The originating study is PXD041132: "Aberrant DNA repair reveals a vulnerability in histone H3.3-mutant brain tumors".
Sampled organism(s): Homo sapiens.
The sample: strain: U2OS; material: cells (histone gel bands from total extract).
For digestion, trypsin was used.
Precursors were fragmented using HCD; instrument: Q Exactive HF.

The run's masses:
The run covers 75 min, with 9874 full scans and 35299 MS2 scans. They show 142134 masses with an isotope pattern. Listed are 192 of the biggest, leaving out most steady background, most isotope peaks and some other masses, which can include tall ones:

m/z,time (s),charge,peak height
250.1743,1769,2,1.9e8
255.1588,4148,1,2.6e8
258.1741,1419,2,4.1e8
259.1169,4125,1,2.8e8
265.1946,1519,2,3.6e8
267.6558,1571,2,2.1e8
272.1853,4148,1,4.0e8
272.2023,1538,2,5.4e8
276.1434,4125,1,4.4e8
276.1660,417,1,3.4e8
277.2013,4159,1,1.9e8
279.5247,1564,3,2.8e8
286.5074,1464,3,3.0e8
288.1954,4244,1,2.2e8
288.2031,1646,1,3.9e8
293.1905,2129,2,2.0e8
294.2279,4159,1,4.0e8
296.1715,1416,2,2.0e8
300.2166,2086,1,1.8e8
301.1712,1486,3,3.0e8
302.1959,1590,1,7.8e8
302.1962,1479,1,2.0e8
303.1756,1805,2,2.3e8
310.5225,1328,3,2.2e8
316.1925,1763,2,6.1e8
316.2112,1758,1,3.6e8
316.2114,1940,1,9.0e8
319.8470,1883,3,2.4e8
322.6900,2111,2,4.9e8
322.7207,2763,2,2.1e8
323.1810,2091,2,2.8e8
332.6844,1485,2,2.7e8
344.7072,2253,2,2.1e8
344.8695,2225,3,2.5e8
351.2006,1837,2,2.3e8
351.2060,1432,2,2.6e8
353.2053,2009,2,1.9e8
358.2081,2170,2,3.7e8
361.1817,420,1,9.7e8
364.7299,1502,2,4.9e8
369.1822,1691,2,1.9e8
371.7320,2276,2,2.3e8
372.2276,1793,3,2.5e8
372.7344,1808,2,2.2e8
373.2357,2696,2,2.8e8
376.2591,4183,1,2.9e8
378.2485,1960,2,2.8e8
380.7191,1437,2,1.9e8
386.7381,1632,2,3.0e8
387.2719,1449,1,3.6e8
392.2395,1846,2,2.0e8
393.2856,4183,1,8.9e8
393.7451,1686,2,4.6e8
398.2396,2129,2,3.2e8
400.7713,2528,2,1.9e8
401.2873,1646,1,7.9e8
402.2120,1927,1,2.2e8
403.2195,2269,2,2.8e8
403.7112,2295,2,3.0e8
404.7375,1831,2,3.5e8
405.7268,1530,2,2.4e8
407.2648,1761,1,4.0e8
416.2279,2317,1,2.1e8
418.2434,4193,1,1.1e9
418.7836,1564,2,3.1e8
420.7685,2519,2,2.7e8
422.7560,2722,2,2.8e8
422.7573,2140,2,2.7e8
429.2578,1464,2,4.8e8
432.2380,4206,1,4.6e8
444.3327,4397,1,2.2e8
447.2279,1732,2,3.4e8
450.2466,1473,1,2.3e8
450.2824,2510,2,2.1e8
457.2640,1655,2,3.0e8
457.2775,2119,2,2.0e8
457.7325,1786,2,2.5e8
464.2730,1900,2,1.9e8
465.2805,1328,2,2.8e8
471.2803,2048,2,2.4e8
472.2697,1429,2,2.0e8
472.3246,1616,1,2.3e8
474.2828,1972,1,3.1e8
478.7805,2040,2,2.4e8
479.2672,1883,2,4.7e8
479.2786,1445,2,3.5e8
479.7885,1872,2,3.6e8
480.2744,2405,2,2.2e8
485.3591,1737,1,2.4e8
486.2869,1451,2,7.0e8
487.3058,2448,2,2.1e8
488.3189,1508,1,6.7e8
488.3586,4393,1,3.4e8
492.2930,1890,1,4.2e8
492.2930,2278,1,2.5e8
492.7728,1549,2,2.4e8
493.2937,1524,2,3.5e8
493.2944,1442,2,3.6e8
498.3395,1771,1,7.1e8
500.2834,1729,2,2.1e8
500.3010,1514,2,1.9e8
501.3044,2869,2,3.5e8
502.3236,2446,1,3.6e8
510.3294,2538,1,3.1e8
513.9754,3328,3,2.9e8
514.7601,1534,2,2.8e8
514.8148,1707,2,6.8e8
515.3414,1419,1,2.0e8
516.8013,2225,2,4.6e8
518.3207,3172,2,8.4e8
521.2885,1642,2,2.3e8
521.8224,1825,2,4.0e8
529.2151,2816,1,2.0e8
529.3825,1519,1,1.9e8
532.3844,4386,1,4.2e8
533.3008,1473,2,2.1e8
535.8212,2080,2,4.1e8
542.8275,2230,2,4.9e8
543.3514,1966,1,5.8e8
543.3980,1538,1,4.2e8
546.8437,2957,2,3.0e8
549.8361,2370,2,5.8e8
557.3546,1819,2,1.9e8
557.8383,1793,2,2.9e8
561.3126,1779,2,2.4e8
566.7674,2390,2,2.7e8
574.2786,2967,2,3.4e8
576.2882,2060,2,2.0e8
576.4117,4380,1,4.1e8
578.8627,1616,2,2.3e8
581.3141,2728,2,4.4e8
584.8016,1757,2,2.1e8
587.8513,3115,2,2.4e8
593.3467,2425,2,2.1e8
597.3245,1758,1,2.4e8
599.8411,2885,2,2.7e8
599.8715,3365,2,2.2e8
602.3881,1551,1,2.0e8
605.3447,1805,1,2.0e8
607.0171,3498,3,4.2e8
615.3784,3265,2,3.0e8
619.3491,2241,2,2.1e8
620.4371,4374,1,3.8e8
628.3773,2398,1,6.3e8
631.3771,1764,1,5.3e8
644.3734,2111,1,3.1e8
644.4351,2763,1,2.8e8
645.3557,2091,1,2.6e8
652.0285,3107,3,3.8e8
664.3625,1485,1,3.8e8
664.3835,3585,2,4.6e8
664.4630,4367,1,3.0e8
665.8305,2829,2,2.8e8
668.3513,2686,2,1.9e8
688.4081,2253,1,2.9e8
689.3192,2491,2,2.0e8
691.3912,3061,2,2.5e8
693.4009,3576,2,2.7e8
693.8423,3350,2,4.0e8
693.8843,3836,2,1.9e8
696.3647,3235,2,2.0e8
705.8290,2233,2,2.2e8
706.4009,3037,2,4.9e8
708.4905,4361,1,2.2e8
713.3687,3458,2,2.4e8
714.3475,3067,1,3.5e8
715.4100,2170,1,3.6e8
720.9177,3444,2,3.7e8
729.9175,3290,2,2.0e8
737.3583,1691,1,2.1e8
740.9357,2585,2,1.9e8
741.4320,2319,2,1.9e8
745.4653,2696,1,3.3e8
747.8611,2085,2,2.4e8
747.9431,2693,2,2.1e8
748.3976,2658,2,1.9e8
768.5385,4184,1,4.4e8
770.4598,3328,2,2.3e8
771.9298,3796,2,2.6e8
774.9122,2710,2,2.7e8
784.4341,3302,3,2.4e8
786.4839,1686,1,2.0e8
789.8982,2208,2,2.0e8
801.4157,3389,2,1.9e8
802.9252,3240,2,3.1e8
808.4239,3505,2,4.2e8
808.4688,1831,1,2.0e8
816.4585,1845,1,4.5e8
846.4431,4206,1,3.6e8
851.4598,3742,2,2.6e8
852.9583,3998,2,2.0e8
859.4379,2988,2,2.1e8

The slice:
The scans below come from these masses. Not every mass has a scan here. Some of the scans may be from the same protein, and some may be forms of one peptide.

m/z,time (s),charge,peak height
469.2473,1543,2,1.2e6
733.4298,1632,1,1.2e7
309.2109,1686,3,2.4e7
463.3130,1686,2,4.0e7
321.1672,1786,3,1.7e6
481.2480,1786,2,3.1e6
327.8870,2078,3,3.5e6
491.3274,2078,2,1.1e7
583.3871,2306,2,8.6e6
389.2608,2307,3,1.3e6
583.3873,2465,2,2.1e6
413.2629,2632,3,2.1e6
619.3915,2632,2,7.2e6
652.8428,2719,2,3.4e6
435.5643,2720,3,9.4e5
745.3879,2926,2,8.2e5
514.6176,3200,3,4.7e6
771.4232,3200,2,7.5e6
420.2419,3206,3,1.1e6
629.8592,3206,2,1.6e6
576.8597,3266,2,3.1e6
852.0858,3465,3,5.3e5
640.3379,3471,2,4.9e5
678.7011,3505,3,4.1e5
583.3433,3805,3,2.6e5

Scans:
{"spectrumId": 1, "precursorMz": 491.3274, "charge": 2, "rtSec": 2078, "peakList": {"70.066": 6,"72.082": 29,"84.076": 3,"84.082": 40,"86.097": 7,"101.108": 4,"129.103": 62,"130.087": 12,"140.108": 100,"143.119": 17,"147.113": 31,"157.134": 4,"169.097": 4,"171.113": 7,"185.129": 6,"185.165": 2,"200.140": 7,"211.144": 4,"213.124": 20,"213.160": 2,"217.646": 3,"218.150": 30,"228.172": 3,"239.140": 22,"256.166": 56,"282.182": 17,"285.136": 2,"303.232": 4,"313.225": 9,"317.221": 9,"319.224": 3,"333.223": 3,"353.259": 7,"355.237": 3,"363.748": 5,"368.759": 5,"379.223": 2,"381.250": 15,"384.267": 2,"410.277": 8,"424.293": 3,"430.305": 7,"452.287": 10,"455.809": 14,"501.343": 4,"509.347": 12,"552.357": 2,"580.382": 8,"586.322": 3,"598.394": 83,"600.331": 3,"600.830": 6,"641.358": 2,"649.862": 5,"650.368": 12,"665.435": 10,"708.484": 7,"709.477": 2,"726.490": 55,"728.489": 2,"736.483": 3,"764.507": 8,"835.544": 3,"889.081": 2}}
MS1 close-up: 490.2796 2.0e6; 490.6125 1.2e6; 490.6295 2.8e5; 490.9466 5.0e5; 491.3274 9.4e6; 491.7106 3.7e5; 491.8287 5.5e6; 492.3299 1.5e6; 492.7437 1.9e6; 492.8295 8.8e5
Peak labels:
70.07 imm. P
72.08 imm. V
84.08 imm. K-NH3
86.10 imm. L/I
101.11 imm. K
129.10 y1-H2O
130.09 y1-NH3
143.12 internal VA-CO
147.11 y1
157.13 internal AL-CO
169.10 internal PA
171.11 internal VA
185.13 internal AL
185.17 internal LV-CO
200.14 y2-H2O
213.16 internal LV
218.15 y2
228.17 a2
239.14 b2-NH3
256.17 b2
282.18 internal PAL
313.23 internal K[Propionyl]K
317.22 y3
333.22 b6 2+
355.24 y7-NH3 2+
363.75 y7 2+
381.25 internal PALV
384.27 b3
410.28 internal K[Propionyl]KP
430.31 y4
452.29 internal PALVA
455.81 y8 2+
501.34 y5
552.36 b5
598.39 y6
665.44 b6
726.49 y7
764.51 b7
835.54 b8
Rank 1: AK[Propionyl]KPALVAK, strong
Protein: Elongation factor 1-delta (EEF1D, P29692) (or a close relative)

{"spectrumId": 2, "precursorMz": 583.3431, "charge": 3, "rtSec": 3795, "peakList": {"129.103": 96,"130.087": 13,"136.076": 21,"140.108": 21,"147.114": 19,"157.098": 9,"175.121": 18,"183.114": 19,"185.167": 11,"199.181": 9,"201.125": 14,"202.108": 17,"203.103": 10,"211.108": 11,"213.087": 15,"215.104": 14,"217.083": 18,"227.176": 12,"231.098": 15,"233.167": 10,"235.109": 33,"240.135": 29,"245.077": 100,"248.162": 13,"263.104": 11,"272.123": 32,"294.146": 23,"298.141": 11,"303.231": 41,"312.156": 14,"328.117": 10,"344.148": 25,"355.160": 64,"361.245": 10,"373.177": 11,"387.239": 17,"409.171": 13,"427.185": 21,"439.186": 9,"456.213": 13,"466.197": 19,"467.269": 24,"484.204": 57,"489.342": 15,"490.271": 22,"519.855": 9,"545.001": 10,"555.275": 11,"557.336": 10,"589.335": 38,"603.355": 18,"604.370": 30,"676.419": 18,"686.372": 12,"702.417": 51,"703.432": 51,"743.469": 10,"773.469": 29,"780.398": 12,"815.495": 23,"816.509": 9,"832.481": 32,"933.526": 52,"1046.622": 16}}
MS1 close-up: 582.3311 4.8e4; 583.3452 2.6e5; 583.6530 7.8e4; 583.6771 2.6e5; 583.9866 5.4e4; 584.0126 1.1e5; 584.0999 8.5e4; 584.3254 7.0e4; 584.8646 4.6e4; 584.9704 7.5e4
Peak labels:
129.10 y1-H2O
130.09 y1-NH3
147.11 y1
235.11 a2
248.16 y2
263.10 b2
344.15 internal EVD
361.25 y3
467.27 y8 2+
489.34 y4
490.27 b4
545.00 y14 3+
589.34 b5
604.37 y5
702.42 b6
703.43 y6
743.47 y13 2+
815.50 b7
832.48 y7
933.53 y8
1046.62 y9
Rank 1: DFKVVLLTEVDKLTK, very strong
Protein: Replication factor C subunit 3 (RFC3, P40938)

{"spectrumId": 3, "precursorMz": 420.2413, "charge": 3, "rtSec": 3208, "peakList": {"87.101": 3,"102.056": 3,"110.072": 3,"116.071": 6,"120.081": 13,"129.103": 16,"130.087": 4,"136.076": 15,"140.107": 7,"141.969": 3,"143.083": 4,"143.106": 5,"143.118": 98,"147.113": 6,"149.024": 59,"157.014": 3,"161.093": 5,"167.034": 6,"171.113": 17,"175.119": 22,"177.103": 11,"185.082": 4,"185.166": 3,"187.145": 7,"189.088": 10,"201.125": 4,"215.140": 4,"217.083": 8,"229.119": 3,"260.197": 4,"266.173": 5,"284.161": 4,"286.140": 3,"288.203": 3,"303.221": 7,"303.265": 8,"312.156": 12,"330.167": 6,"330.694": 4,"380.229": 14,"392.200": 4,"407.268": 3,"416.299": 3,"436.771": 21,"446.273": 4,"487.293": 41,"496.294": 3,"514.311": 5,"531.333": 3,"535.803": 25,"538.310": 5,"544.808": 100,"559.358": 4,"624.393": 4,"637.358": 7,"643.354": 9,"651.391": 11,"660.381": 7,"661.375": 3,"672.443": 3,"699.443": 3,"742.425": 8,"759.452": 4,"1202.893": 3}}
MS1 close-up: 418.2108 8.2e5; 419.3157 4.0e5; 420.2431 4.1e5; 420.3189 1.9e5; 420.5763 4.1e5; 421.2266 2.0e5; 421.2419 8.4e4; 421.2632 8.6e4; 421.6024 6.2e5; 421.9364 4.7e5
Peak labels:
102.06 imm. E
143.12 a2
171.11 b2
175.12 y1
187.15 internal TL-CO
189.09 internal DT-CO
201.13 internal SI
215.14 internal TL
217.08 internal DT
229.12 internal LD
266.17 y4 2+
286.14 b3
312.16 internal LDT-H2O
330.17 internal LDT
330.69 y5 2+
380.23 y6 2+
436.77 y7 2+
487.29 y8 2+
514.31 y4-NH3
531.33 y4
535.80 y9-H2O 2+
544.81 y9 2+
643.35 y5-NH3
660.38 y5
742.43 y6-NH3
759.45 y6
Rank 1: GLDTLVESIRR, very strong
Protein: B-cell lymphoma/leukemia 10 (BCL10, O95999)

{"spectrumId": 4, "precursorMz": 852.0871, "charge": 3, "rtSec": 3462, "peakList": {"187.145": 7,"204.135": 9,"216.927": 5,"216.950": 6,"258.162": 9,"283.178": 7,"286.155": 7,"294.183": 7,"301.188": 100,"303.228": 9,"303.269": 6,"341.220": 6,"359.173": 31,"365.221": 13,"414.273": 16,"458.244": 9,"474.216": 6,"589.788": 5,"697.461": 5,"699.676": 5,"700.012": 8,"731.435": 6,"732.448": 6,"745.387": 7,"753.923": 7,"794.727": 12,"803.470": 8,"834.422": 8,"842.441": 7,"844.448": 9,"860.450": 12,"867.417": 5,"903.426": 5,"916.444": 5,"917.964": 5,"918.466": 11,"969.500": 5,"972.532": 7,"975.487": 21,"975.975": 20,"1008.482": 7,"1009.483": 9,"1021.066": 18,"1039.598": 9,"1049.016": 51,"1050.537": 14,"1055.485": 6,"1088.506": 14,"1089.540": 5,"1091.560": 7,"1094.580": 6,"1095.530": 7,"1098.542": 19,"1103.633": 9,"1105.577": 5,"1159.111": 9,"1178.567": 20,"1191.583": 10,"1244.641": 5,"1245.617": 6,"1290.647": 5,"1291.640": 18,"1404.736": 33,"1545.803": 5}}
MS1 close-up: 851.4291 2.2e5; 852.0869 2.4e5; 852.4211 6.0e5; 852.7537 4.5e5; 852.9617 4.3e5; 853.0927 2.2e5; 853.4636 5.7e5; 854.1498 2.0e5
Peak labels:
294.18 y2
359.17 b3
365.22 y3
458.24 b4
794.73 y19 3+
860.45 y14 2+
917.96 y15 2+
918.47 y15 2+ isotope
975.49 y16 2+
1049.02 y17 2+
1088.51 y10
1089.54 y18-H2O 2+
1095.53 b18 2+
1098.54 y18 2+
1191.58 y19 2+
1545.80 b12-H2O
Rank 1: TAWVFDDK[Propionyl]YKRPGYGAYDAFK, very weak; TAWVFDDKYK[Propionyl]RPGYGAYDAFK, very weak
Localization is not certain.
Protein: Eukaryotic translation initiation factor 2 subunit 1 (EIF2S1, P05198), if the peptide is right

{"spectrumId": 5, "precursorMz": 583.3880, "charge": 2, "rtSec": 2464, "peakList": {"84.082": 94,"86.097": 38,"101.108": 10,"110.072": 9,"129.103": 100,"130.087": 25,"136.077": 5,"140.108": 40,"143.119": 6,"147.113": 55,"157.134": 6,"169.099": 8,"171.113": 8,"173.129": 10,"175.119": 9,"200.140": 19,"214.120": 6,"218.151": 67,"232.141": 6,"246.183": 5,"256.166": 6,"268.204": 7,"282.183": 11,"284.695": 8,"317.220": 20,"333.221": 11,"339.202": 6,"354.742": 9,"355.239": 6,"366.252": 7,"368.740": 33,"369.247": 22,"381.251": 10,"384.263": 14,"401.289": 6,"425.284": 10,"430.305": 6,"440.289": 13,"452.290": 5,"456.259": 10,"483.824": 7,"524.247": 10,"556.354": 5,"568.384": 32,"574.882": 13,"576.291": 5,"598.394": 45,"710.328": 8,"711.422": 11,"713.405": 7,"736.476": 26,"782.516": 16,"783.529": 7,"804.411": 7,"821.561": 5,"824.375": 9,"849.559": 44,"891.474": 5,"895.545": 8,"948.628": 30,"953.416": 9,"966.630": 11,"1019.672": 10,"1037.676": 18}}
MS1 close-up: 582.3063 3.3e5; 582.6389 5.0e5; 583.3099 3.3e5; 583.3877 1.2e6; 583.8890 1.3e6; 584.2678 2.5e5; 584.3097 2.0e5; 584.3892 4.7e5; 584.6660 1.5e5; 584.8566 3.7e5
Against scan 1, the neutral mass is about 184.12 Da heavier. The peaks in common include that scan's y1, y2, y3, y4 and y6. Shifted by that mass, divided by the ion's charge: that scan's b3 to 568.38 (b4 here), b5 to 736.48 (b6 here), b6 to 849.56 (b7 here), b6 2+ to 425.28 (b7 2+ here), b7 to 948.63 (b8 here).
Peak labels:
84.08 imm. K-NH3
86.10 imm. L/I
101.11 a1
129.10 y1-H2O
130.09 y1-NH3
143.12 internal VA-CO
147.11 y1
169.10 internal PA
171.11 internal VA
200.14 b2
218.15 y2
256.17 internal AK[Propionyl]
282.18 internal K[Propionyl]P
317.22 y3
333.22 b5 2+
366.25 b3-H2O
368.74 b6 2+
381.25 internal PALV
384.26 b3
425.28 b7 2+
430.31 y4
440.29 internal AK[Propionyl]K[Propionyl]
452.29 internal PALVA
483.82 y8 2+
568.38 b4
598.39 y6
736.48 b6
782.52 y7
821.56 a7
849.56 b7
948.63 b8
966.63 y8
1019.67 b9
1037.68 y9
Rank 1: KAK[Propionyl]K[Propionyl]PALVAK, strong
Protein: Elongation factor 1-delta (EEF1D, P29692) (or a close relative)

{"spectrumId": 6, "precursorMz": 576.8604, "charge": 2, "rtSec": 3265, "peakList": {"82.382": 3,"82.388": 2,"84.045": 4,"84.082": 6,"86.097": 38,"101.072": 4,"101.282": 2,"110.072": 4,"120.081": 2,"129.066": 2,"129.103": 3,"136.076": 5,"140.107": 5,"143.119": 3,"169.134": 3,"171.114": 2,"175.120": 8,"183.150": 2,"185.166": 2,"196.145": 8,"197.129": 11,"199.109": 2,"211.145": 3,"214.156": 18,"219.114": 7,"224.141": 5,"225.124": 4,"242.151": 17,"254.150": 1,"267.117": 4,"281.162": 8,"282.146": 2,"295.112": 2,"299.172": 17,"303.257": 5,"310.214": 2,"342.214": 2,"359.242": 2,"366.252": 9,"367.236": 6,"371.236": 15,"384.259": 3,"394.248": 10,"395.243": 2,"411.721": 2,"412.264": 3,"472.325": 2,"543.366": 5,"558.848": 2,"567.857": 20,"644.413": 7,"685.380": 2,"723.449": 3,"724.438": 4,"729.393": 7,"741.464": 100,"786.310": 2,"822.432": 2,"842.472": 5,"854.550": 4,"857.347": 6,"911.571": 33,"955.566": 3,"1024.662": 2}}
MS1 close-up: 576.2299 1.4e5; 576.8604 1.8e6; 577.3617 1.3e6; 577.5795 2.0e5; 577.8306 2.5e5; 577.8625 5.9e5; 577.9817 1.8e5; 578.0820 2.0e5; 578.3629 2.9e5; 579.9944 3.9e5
Peak labels:
84.05 imm. Q-NH3
86.10 imm. L/I
101.07 a1
143.12 internal LG-CO
171.11 internal LG
175.12 y1
183.15 internal LP-CO
199.11 internal PT
211.15 internal LP
214.16 a2
224.14 b2-H2O
225.12 b2-NH3
242.15 b2
281.16 b3-H2O
282.15 b3-NH3
299.17 b3
342.21 y2-NH3
359.24 y2
371.24 y6 2+
394.25 b4-H2O
472.33 y3
543.37 y4
567.86 p-H2O 2+
644.41 y5
723.45 y6-H2O
724.44 y6-NH3
741.46 y6
854.55 y7
911.57 y8
1024.66 y9
Rank 1: QLGLPTALK[Propionyl]R, strong
Protein: mRNA turnover protein 4 homolog (MRTO4, Q9UKD2)

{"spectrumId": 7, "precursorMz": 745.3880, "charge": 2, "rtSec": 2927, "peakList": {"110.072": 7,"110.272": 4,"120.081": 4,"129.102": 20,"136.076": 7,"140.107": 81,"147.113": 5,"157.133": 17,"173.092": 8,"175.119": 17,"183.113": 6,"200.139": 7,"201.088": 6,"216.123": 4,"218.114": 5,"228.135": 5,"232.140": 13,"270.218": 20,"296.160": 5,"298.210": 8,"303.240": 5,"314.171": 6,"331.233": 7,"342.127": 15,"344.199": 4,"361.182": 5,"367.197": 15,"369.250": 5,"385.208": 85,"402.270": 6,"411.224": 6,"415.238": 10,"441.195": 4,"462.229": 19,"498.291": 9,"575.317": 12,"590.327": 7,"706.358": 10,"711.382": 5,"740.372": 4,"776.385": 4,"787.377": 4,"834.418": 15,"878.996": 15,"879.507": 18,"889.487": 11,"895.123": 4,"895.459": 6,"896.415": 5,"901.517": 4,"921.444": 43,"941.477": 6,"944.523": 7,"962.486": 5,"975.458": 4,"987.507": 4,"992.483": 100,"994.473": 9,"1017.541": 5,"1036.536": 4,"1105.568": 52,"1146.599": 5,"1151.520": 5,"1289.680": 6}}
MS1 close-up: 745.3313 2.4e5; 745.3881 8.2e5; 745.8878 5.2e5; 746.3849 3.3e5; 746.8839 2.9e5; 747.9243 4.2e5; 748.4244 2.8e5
Peak labels:
173.09 a2
175.12 y1
201.09 b2
232.14 y2
296.16 internal EK[Propionyl]-H2O
314.17 internal EK[Propionyl]
361.18 y3
367.20 b3-H2O
369.25 internal K[Propionyl]IA
385.21 b3
462.23 y4
498.29 b4
575.32 y5
706.36 y6
834.42 y7
921.44 y8
975.46 y9-NH3
992.48 y9
1105.57 y10
1289.68 y11
Rank 1: AEK[Propionyl]IASQMITEGR, strong
Protein: COP9 signalosome complex subunit 4 (COPS4, Q9BT78)

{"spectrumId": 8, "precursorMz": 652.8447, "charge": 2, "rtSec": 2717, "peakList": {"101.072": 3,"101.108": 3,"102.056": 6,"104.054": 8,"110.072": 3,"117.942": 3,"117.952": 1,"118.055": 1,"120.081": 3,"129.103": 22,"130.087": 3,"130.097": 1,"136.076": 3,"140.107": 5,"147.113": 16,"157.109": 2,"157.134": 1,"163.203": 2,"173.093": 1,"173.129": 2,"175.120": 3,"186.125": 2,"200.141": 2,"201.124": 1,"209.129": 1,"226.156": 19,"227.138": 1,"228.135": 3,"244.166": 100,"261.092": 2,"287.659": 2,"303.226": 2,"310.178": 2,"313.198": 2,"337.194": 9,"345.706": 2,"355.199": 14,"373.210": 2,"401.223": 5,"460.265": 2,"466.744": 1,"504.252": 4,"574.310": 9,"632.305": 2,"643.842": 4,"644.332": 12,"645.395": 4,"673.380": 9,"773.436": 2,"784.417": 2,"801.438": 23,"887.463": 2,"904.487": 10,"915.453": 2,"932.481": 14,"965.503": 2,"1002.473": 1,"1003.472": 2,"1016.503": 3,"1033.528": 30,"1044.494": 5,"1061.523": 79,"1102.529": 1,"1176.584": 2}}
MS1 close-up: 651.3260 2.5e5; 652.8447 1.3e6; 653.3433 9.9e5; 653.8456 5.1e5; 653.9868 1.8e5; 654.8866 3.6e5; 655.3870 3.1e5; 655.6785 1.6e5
Peak labels:
101.07 imm. Q
101.11 imm. K
102.06 imm. E
104.05 imm. M
120.08 imm. F
129.10 y1-H2O
130.09 y1-NH3
147.11 y1
200.14 internal VQ-CO
226.16 y2-H2O
227.14 y2-NH3
228.14 internal VQ
244.17 y2
261.09 internal ME
287.66 b5 2+
313.20 b3
337.19 b6 2+
355.20 y3-H2O
373.21 y3
401.22 b7 2+
460.27 b4
466.74 b8 2+
504.25 y4
574.31 b5
632.31 y5
643.84 p-H2O 2+
644.33 p-NH3 2+
673.38 b6
784.42 b7-NH3
801.44 b7
904.49 a8
915.45 b8-NH3
932.48 b8
1033.53 a9
1044.49 b9-NH3
1061.52 b9
Rank 1: RGVFNVQMEPK, very strong
Protein: Eukaryotic translation initiation factor 2 subunit 1 (EIF2S1, P05198)

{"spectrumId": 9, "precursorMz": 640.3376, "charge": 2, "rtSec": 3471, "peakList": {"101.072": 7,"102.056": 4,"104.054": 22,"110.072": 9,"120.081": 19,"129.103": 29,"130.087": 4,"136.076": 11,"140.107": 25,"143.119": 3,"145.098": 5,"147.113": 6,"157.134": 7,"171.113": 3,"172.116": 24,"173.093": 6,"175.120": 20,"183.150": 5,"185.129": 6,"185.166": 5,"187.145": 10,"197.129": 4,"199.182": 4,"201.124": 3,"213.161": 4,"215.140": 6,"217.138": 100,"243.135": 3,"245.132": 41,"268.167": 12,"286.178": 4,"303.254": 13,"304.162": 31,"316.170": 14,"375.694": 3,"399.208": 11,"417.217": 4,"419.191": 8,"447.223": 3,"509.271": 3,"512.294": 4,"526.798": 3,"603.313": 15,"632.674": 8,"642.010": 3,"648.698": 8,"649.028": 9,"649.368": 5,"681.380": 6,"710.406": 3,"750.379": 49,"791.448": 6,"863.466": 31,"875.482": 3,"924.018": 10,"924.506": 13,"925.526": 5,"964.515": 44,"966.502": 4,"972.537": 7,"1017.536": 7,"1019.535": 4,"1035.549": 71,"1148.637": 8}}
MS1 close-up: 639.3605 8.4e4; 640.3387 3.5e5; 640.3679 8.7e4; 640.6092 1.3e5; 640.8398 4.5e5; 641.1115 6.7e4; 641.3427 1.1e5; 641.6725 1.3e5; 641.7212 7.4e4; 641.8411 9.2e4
Peak labels:
102.06 imm. E
104.05 imm. M
120.08 imm. F
145.10 internal AT-CO
157.13 internal LA-CO
173.09 internal AT
175.12 y1
185.13 internal LA
187.15 internal TL-CO
197.13 internal TL-H2O
215.14 internal TL
217.14 a2
245.13 b2
268.17 internal LAT-H2O
286.18 internal LAT
304.16 y2
316.17 b3
375.69 y5 2+
399.21 b4-H2O
417.22 b4
419.19 y3
447.22 internal FK[Propionyl]D
509.27 y8-H2O 2+
512.29 b5-H2O
603.31 y4
750.38 y5
863.47 y6
964.52 y7
1017.54 y8-H2O
1035.55 y8
1148.64 y9
Rank 1: MLATLFK[Propionyl]DER, strong
Protein: COP9 signalosome complex subunit 4 (COPS4, Q9BT78)

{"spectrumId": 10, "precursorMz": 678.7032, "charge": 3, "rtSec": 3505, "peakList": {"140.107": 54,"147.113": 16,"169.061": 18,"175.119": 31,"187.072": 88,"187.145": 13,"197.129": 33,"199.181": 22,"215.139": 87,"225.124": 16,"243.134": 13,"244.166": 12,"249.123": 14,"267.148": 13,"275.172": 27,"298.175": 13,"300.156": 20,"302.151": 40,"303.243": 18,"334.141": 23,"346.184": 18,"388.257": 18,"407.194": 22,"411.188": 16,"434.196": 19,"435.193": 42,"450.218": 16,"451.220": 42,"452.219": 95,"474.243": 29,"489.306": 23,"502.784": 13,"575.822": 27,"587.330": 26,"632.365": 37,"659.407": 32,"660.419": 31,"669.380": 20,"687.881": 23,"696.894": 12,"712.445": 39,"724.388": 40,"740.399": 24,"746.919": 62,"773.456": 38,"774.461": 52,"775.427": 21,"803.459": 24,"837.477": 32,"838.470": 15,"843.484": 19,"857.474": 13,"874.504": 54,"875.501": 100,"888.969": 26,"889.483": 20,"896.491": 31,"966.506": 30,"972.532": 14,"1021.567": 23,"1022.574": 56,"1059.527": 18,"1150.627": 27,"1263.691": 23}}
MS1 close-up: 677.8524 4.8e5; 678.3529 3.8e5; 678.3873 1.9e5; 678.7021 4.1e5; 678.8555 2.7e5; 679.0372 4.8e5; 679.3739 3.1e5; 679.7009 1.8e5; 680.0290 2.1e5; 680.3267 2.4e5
Peak labels:
175.12 y1
215.14 a2
225.12 b2-H2O
243.13 b2
300.16 b3
346.18 y3
411.19 b4-H2O
474.24 y4
575.82 y9 2+
587.33 y5
632.37 y10 2+
687.88 y11-NH3 2+
724.39 y6
746.92 y12 2+
803.46 y13 2+
837.48 y7
896.49 y15 2+
966.51 y8
1150.63 y9
Rank 1: EIGELTQLK[Propionyl]ELHIQGNR, strong
Protein: Ras suppressor protein 1 (RSU1, Q15404)

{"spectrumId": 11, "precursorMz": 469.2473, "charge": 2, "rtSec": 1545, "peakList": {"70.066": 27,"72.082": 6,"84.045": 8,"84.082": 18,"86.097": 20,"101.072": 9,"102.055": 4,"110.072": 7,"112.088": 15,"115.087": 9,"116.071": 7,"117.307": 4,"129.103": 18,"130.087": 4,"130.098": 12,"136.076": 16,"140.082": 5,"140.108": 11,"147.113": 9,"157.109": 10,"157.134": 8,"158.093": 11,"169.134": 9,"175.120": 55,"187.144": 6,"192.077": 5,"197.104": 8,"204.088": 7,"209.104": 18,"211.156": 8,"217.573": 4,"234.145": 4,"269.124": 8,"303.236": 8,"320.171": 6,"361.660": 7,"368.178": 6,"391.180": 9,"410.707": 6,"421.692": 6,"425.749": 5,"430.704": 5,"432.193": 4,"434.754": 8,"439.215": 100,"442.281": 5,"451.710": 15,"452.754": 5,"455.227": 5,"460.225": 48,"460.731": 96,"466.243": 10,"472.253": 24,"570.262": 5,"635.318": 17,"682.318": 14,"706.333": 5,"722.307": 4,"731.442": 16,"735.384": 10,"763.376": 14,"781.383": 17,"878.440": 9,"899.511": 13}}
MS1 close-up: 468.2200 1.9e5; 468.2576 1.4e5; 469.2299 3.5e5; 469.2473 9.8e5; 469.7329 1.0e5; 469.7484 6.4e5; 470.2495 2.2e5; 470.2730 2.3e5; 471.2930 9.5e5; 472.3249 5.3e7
Peak labels:
72.08 imm. V
84.05 imm. E-H2O
101.07 imm. Q
102.06 imm. E
112.09 imm. R-NH3
136.08 imm. Y
157.11 y1-H2O
158.09 y1-NH3
175.12 y1
455.23 b4-NH3
460.73 p-NH3 2+
466.24 y3
472.25 b4
635.32 b5
682.32 y5
735.38 a6
763.38 b6
781.38 y6
Rank 1: RVSEYQR, very strong
Protein: Ribonucleoside-diphosphate reductase subunit M2 B (RRM2B, Q7LG56)

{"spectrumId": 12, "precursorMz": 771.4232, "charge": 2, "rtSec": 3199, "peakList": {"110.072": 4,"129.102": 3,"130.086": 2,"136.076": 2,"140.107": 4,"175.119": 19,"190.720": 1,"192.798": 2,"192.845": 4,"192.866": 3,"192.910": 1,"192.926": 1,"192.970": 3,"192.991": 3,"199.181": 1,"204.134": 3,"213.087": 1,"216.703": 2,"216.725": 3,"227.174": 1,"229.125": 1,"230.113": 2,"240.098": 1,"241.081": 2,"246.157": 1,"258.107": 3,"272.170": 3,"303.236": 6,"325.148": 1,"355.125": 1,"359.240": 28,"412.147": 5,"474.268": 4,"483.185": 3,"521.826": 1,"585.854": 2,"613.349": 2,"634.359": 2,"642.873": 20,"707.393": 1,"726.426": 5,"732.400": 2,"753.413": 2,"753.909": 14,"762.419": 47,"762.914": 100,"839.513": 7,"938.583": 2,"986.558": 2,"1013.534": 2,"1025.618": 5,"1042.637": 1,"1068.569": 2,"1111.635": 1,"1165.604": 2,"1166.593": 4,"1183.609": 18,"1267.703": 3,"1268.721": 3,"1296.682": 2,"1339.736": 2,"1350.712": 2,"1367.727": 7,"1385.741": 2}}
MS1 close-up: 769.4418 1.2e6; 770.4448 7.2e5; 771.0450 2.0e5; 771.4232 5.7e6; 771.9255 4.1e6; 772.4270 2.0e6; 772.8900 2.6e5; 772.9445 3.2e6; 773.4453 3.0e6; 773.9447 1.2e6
Peak labels:
175.12 y1
199.18 internal IL-CO
227.17 internal IL
230.11 a2
240.10 b2-H2O
241.08 b2-NH3
246.16 y2
258.11 b2
355.13 b3-NH3
359.24 y3
412.15 b4-NH3
474.27 y4
483.19 b5-NH3
521.83 y9 2+
585.85 y11 2+
613.35 y5-NH3
634.36 y12-NH3 2+
642.87 y12 2+
707.39 y13 2+
726.43 y6-NH3
762.42 p-H2O 2+
762.91 p-NH3 2+
839.51 y7-NH3
938.58 y8-NH3
1025.62 y9-NH3
1042.64 y9
1068.57 b10
1165.60 b11-H2O
1166.59 b11-NH3
1183.61 b11
1267.70 y12-NH3
1296.68 b12
1339.74 a13
1350.71 b13-NH3
1367.73 b13
Rank 1: QENGASVILRDIAR, very strong
Protein: Elongation factor 1-delta (EEF1D, P29692)

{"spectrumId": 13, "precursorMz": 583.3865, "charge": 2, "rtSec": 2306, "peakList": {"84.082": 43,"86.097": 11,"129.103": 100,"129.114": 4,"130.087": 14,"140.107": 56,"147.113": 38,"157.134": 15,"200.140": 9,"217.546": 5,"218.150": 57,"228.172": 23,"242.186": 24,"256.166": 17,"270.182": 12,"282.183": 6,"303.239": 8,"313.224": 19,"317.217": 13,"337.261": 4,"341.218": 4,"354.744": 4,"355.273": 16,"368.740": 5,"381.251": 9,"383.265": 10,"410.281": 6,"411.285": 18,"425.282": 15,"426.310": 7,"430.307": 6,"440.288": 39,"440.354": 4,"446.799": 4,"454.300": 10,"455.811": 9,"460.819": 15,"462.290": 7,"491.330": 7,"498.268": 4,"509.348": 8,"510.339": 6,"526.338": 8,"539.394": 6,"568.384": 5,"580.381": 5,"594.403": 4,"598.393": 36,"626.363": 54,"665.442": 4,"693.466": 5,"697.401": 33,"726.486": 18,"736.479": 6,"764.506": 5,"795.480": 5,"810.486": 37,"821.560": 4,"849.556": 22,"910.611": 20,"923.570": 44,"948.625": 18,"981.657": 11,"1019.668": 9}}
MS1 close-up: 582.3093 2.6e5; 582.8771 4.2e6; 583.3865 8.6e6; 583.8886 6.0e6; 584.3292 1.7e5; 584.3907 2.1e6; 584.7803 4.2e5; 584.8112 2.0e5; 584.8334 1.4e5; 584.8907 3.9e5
Same precursor as scan 5, but 3 min earlier. A modification may sit on another residue here, which would move the fragments between the two sites. Recurring here: that scan's b7 2+, b8, b9, y1, y2, y3, y4 and y6.
Peak labels:
84.08 imm. K-NH3
86.10 imm. L/I
129.10 y1-H2O
130.09 y1-NH3
147.11 y1
157.13 a1
200.14 y2-H2O
218.15 y2
228.17 a2
256.17 b2
282.18 internal PAL
313.22 internal K[Propionyl]K
317.22 y3
368.74 b6 2+
381.25 internal PALV
410.28 internal K[Propionyl]KP
425.28 b7 2+
430.31 y4
440.29 b3
455.81 y8 2+
491.33 y9 2+
510.34 b9 2+
568.38 b4
598.39 y6
665.44 b5
726.49 y7
736.48 b6
821.56 a7
849.56 b7
910.61 y8
948.63 b8
981.66 y9
1019.67 b9
Rank 1: K[Propionyl]AK[Propionyl]KPALVAK, strong
Protein: Elongation factor 1-delta (EEF1D, P29692) (or a close relative)

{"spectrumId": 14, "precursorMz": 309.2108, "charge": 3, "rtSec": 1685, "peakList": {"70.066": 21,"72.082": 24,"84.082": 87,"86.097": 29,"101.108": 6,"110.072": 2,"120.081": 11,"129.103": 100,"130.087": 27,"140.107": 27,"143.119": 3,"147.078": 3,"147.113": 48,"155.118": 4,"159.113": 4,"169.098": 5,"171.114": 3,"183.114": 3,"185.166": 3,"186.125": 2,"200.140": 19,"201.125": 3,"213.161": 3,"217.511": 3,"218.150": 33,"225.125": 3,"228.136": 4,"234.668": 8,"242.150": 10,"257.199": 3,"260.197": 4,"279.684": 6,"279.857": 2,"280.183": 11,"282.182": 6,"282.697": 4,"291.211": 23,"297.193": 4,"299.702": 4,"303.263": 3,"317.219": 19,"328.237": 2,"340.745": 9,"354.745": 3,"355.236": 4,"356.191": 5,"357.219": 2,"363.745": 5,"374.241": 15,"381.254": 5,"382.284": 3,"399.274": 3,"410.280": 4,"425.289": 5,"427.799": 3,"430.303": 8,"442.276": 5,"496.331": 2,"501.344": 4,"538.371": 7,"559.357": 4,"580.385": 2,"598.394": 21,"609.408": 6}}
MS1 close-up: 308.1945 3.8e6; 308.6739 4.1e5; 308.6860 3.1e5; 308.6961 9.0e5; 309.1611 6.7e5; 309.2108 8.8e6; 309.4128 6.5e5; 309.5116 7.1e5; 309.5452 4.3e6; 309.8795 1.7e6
Against scan 1, this peptide measures about 56.03 Da lighter. Recurring here: scan 1's y1, y2, y3, y4, y5, y6 and y7 2+. Shifted by that mass, divided by the ion's charge: that scan's b2 to 200.14, b3 to 328.24, b5 to 496.33, b6 to 609.41, y8 2+ to 427.80.
Peak labels:
70.07 imm. P
72.08 imm. V
84.08 imm. K-NH3
86.10 imm. L/I
101.11 imm. K
129.10 y1-H2O
130.09 y1-NH3
143.12 internal VA-CO
147.11 y1
159.11 y3 2+
169.10 internal PA
171.11 internal VA
183.11 b2-NH3
185.17 internal LV-CO
200.14 b2
201.13 y2-NH3
213.16 internal LV
218.15 y2
257.20 internal KK
282.18 internal PAL
297.19 internal KPA
299.70 y6 2+
317.22 y3
328.24 b3
354.75 b7 2+
355.24 y7-NH3 2+
363.75 y7 2+
381.25 b8-H2O 2+
410.28 internal KPAL
425.29 b4
427.80 y8 2+
430.30 y4
496.33 b5
501.34 y5
598.39 y6
609.41 b6
Rank 1: AKKPALVAK, very strong
Protein: Elongation factor 1-delta (EEF1D, P29692) (or a close relative)

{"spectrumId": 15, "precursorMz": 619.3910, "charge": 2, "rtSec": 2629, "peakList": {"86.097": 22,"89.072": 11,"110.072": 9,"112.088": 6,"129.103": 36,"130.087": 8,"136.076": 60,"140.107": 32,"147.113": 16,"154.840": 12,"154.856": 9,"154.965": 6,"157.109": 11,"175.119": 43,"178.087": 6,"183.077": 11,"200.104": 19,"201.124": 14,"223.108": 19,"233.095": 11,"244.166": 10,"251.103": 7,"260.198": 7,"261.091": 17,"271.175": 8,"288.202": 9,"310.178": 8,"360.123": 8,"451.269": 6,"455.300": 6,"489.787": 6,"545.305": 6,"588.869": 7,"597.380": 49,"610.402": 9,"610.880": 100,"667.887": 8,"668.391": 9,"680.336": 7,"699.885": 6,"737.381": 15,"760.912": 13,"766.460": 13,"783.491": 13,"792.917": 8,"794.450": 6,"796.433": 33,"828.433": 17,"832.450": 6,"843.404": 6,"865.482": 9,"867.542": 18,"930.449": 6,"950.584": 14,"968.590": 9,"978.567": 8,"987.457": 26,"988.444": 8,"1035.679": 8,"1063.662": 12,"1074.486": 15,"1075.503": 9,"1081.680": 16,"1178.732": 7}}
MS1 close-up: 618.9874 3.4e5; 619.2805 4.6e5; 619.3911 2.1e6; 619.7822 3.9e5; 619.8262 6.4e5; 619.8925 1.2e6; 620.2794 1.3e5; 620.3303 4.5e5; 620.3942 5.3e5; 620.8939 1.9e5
Peak labels:
86.10 imm. L/I
112.09 imm. R-NH3
157.11 y1-H2O
175.12 y1
271.18 y2-NH3
288.20 y2
451.27 b4-NH3
455.30 y3-NH3
610.88 p-NH3 2+
766.46 b7
867.54 y7
950.58 b8
968.59 y8
1063.66 b9
1081.68 y9
Rank 1: RLTPQAVK[Propionyl]IR, strong
Protein: Eukaryotic translation initiation factor 2 subunit 1 (EIF2S1, P05198)

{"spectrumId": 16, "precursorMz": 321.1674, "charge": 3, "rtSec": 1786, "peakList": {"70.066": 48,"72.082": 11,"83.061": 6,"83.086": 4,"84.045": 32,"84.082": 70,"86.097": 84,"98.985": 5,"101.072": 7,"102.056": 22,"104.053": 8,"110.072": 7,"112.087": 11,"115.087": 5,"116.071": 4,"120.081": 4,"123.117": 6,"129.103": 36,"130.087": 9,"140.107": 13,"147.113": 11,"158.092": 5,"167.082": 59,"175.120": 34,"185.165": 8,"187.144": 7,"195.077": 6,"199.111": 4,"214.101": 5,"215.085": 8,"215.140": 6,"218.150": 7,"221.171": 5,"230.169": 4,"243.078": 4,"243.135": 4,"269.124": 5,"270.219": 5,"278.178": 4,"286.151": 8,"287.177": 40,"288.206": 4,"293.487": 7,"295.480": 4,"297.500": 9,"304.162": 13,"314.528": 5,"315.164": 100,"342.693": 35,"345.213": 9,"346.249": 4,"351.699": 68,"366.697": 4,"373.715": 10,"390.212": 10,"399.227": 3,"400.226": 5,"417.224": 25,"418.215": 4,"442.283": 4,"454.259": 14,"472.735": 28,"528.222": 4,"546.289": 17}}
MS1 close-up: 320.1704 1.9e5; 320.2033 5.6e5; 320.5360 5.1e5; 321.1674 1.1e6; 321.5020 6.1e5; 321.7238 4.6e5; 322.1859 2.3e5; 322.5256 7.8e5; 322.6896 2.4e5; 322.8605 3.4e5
Peak labels:
84.05 imm. E-H2O
86.10 imm. L/I
101.07 a1
102.06 imm. E
104.05 imm. M
112.09 imm. R-NH3
158.09 y1-NH3
175.12 y1
215.14 internal LE-CO
243.08 b2-NH3
243.14 internal LE
286.15 y2-H2O
287.18 y4 2+
304.16 y2
315.16 p-H2O 3+
342.69 y5-H2O 2+
351.70 y5 2+
528.22 b4-NH3
Rank 1: QMERLER, very strong
Protein: Eukaryotic translation initiation factor 2 subunit 1 (EIF2S1, P05198)

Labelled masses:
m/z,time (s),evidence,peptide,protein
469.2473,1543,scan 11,RVSEYQR,RRM2B
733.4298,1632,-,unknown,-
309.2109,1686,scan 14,AKKPALVAK,EEF1D (or a close relative)
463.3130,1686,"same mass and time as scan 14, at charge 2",AKKPALVAK,EEF1D (or a close relative)
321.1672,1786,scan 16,QMERLER,EIF2S1
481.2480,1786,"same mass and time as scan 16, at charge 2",QMERLER,EIF2S1
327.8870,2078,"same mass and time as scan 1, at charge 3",AK[Propionyl]KPALVAK,EEF1D (or a close relative)
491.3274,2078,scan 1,AK[Propionyl]KPALVAK,EEF1D (or a close relative)
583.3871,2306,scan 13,K[Propionyl]AK[Propionyl]KPALVAK,EEF1D (or a close relative)
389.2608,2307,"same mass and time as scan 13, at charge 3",K[Propionyl]AK[Propionyl]KPALVAK,EEF1D (or a close relative)
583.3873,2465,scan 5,KAK[Propionyl]K[Propionyl]PALVAK,EEF1D (or a close relative)
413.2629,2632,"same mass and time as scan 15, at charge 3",RLTPQAVK[Propionyl]IR,EIF2S1
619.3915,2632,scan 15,RLTPQAVK[Propionyl]IR,EIF2S1
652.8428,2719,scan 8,RGVFNVQMEPK,EIF2S1
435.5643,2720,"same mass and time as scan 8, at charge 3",RGVFNVQMEPK,EIF2S1
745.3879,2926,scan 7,AEK[Propionyl]IASQMITEGR,COPS4
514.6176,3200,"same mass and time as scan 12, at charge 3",QENGASVILRDIAR,EEF1D
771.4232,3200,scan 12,QENGASVILRDIAR,EEF1D
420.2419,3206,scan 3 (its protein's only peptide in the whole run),GLDTLVESIRR,BCL10 (rests on one peptide)
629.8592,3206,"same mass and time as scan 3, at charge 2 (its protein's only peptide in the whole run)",GLDTLVESIRR,BCL10 (rests on one peptide)
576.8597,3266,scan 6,QLGLPTALK[Propionyl]R,MRTO4
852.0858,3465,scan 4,TAWVFDDK[Propionyl]YKRPGYGAYDAFK (only a guess),"EIF2S1, if the peptide is right"
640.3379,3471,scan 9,MLATLFK[Propionyl]DER,COPS4
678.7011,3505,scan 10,EIGELTQLK[Propionyl]ELHIQGNR,RSU1
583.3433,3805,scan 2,DFKVVLLTEVDKLTK,RFC3

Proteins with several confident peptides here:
- Scans 1, 5, 12, 13 and 14: 3 peptides of Elongation factor 1-delta (EEF1D, P29692). These scans cover residues 39-52 and 186-195 of its 281 residues. 2 of the peptides could also come from a close relative.
- Scans 7 and 9: 2 peptides of COP9 signalosome complex subunit 4 (COPS4, Q9BT78). These scans cover residues 245-254 and 335-347 of its 406 residues.
- Scans 8, 15 and 16: 3 peptides of Eukaryotic translation initiation factor 2 subunit 1 (EIF2S1, P05198). These scans cover residues 183-192, 266-276 and 289-295 of its 315 residues. Scan 4 may belong here too.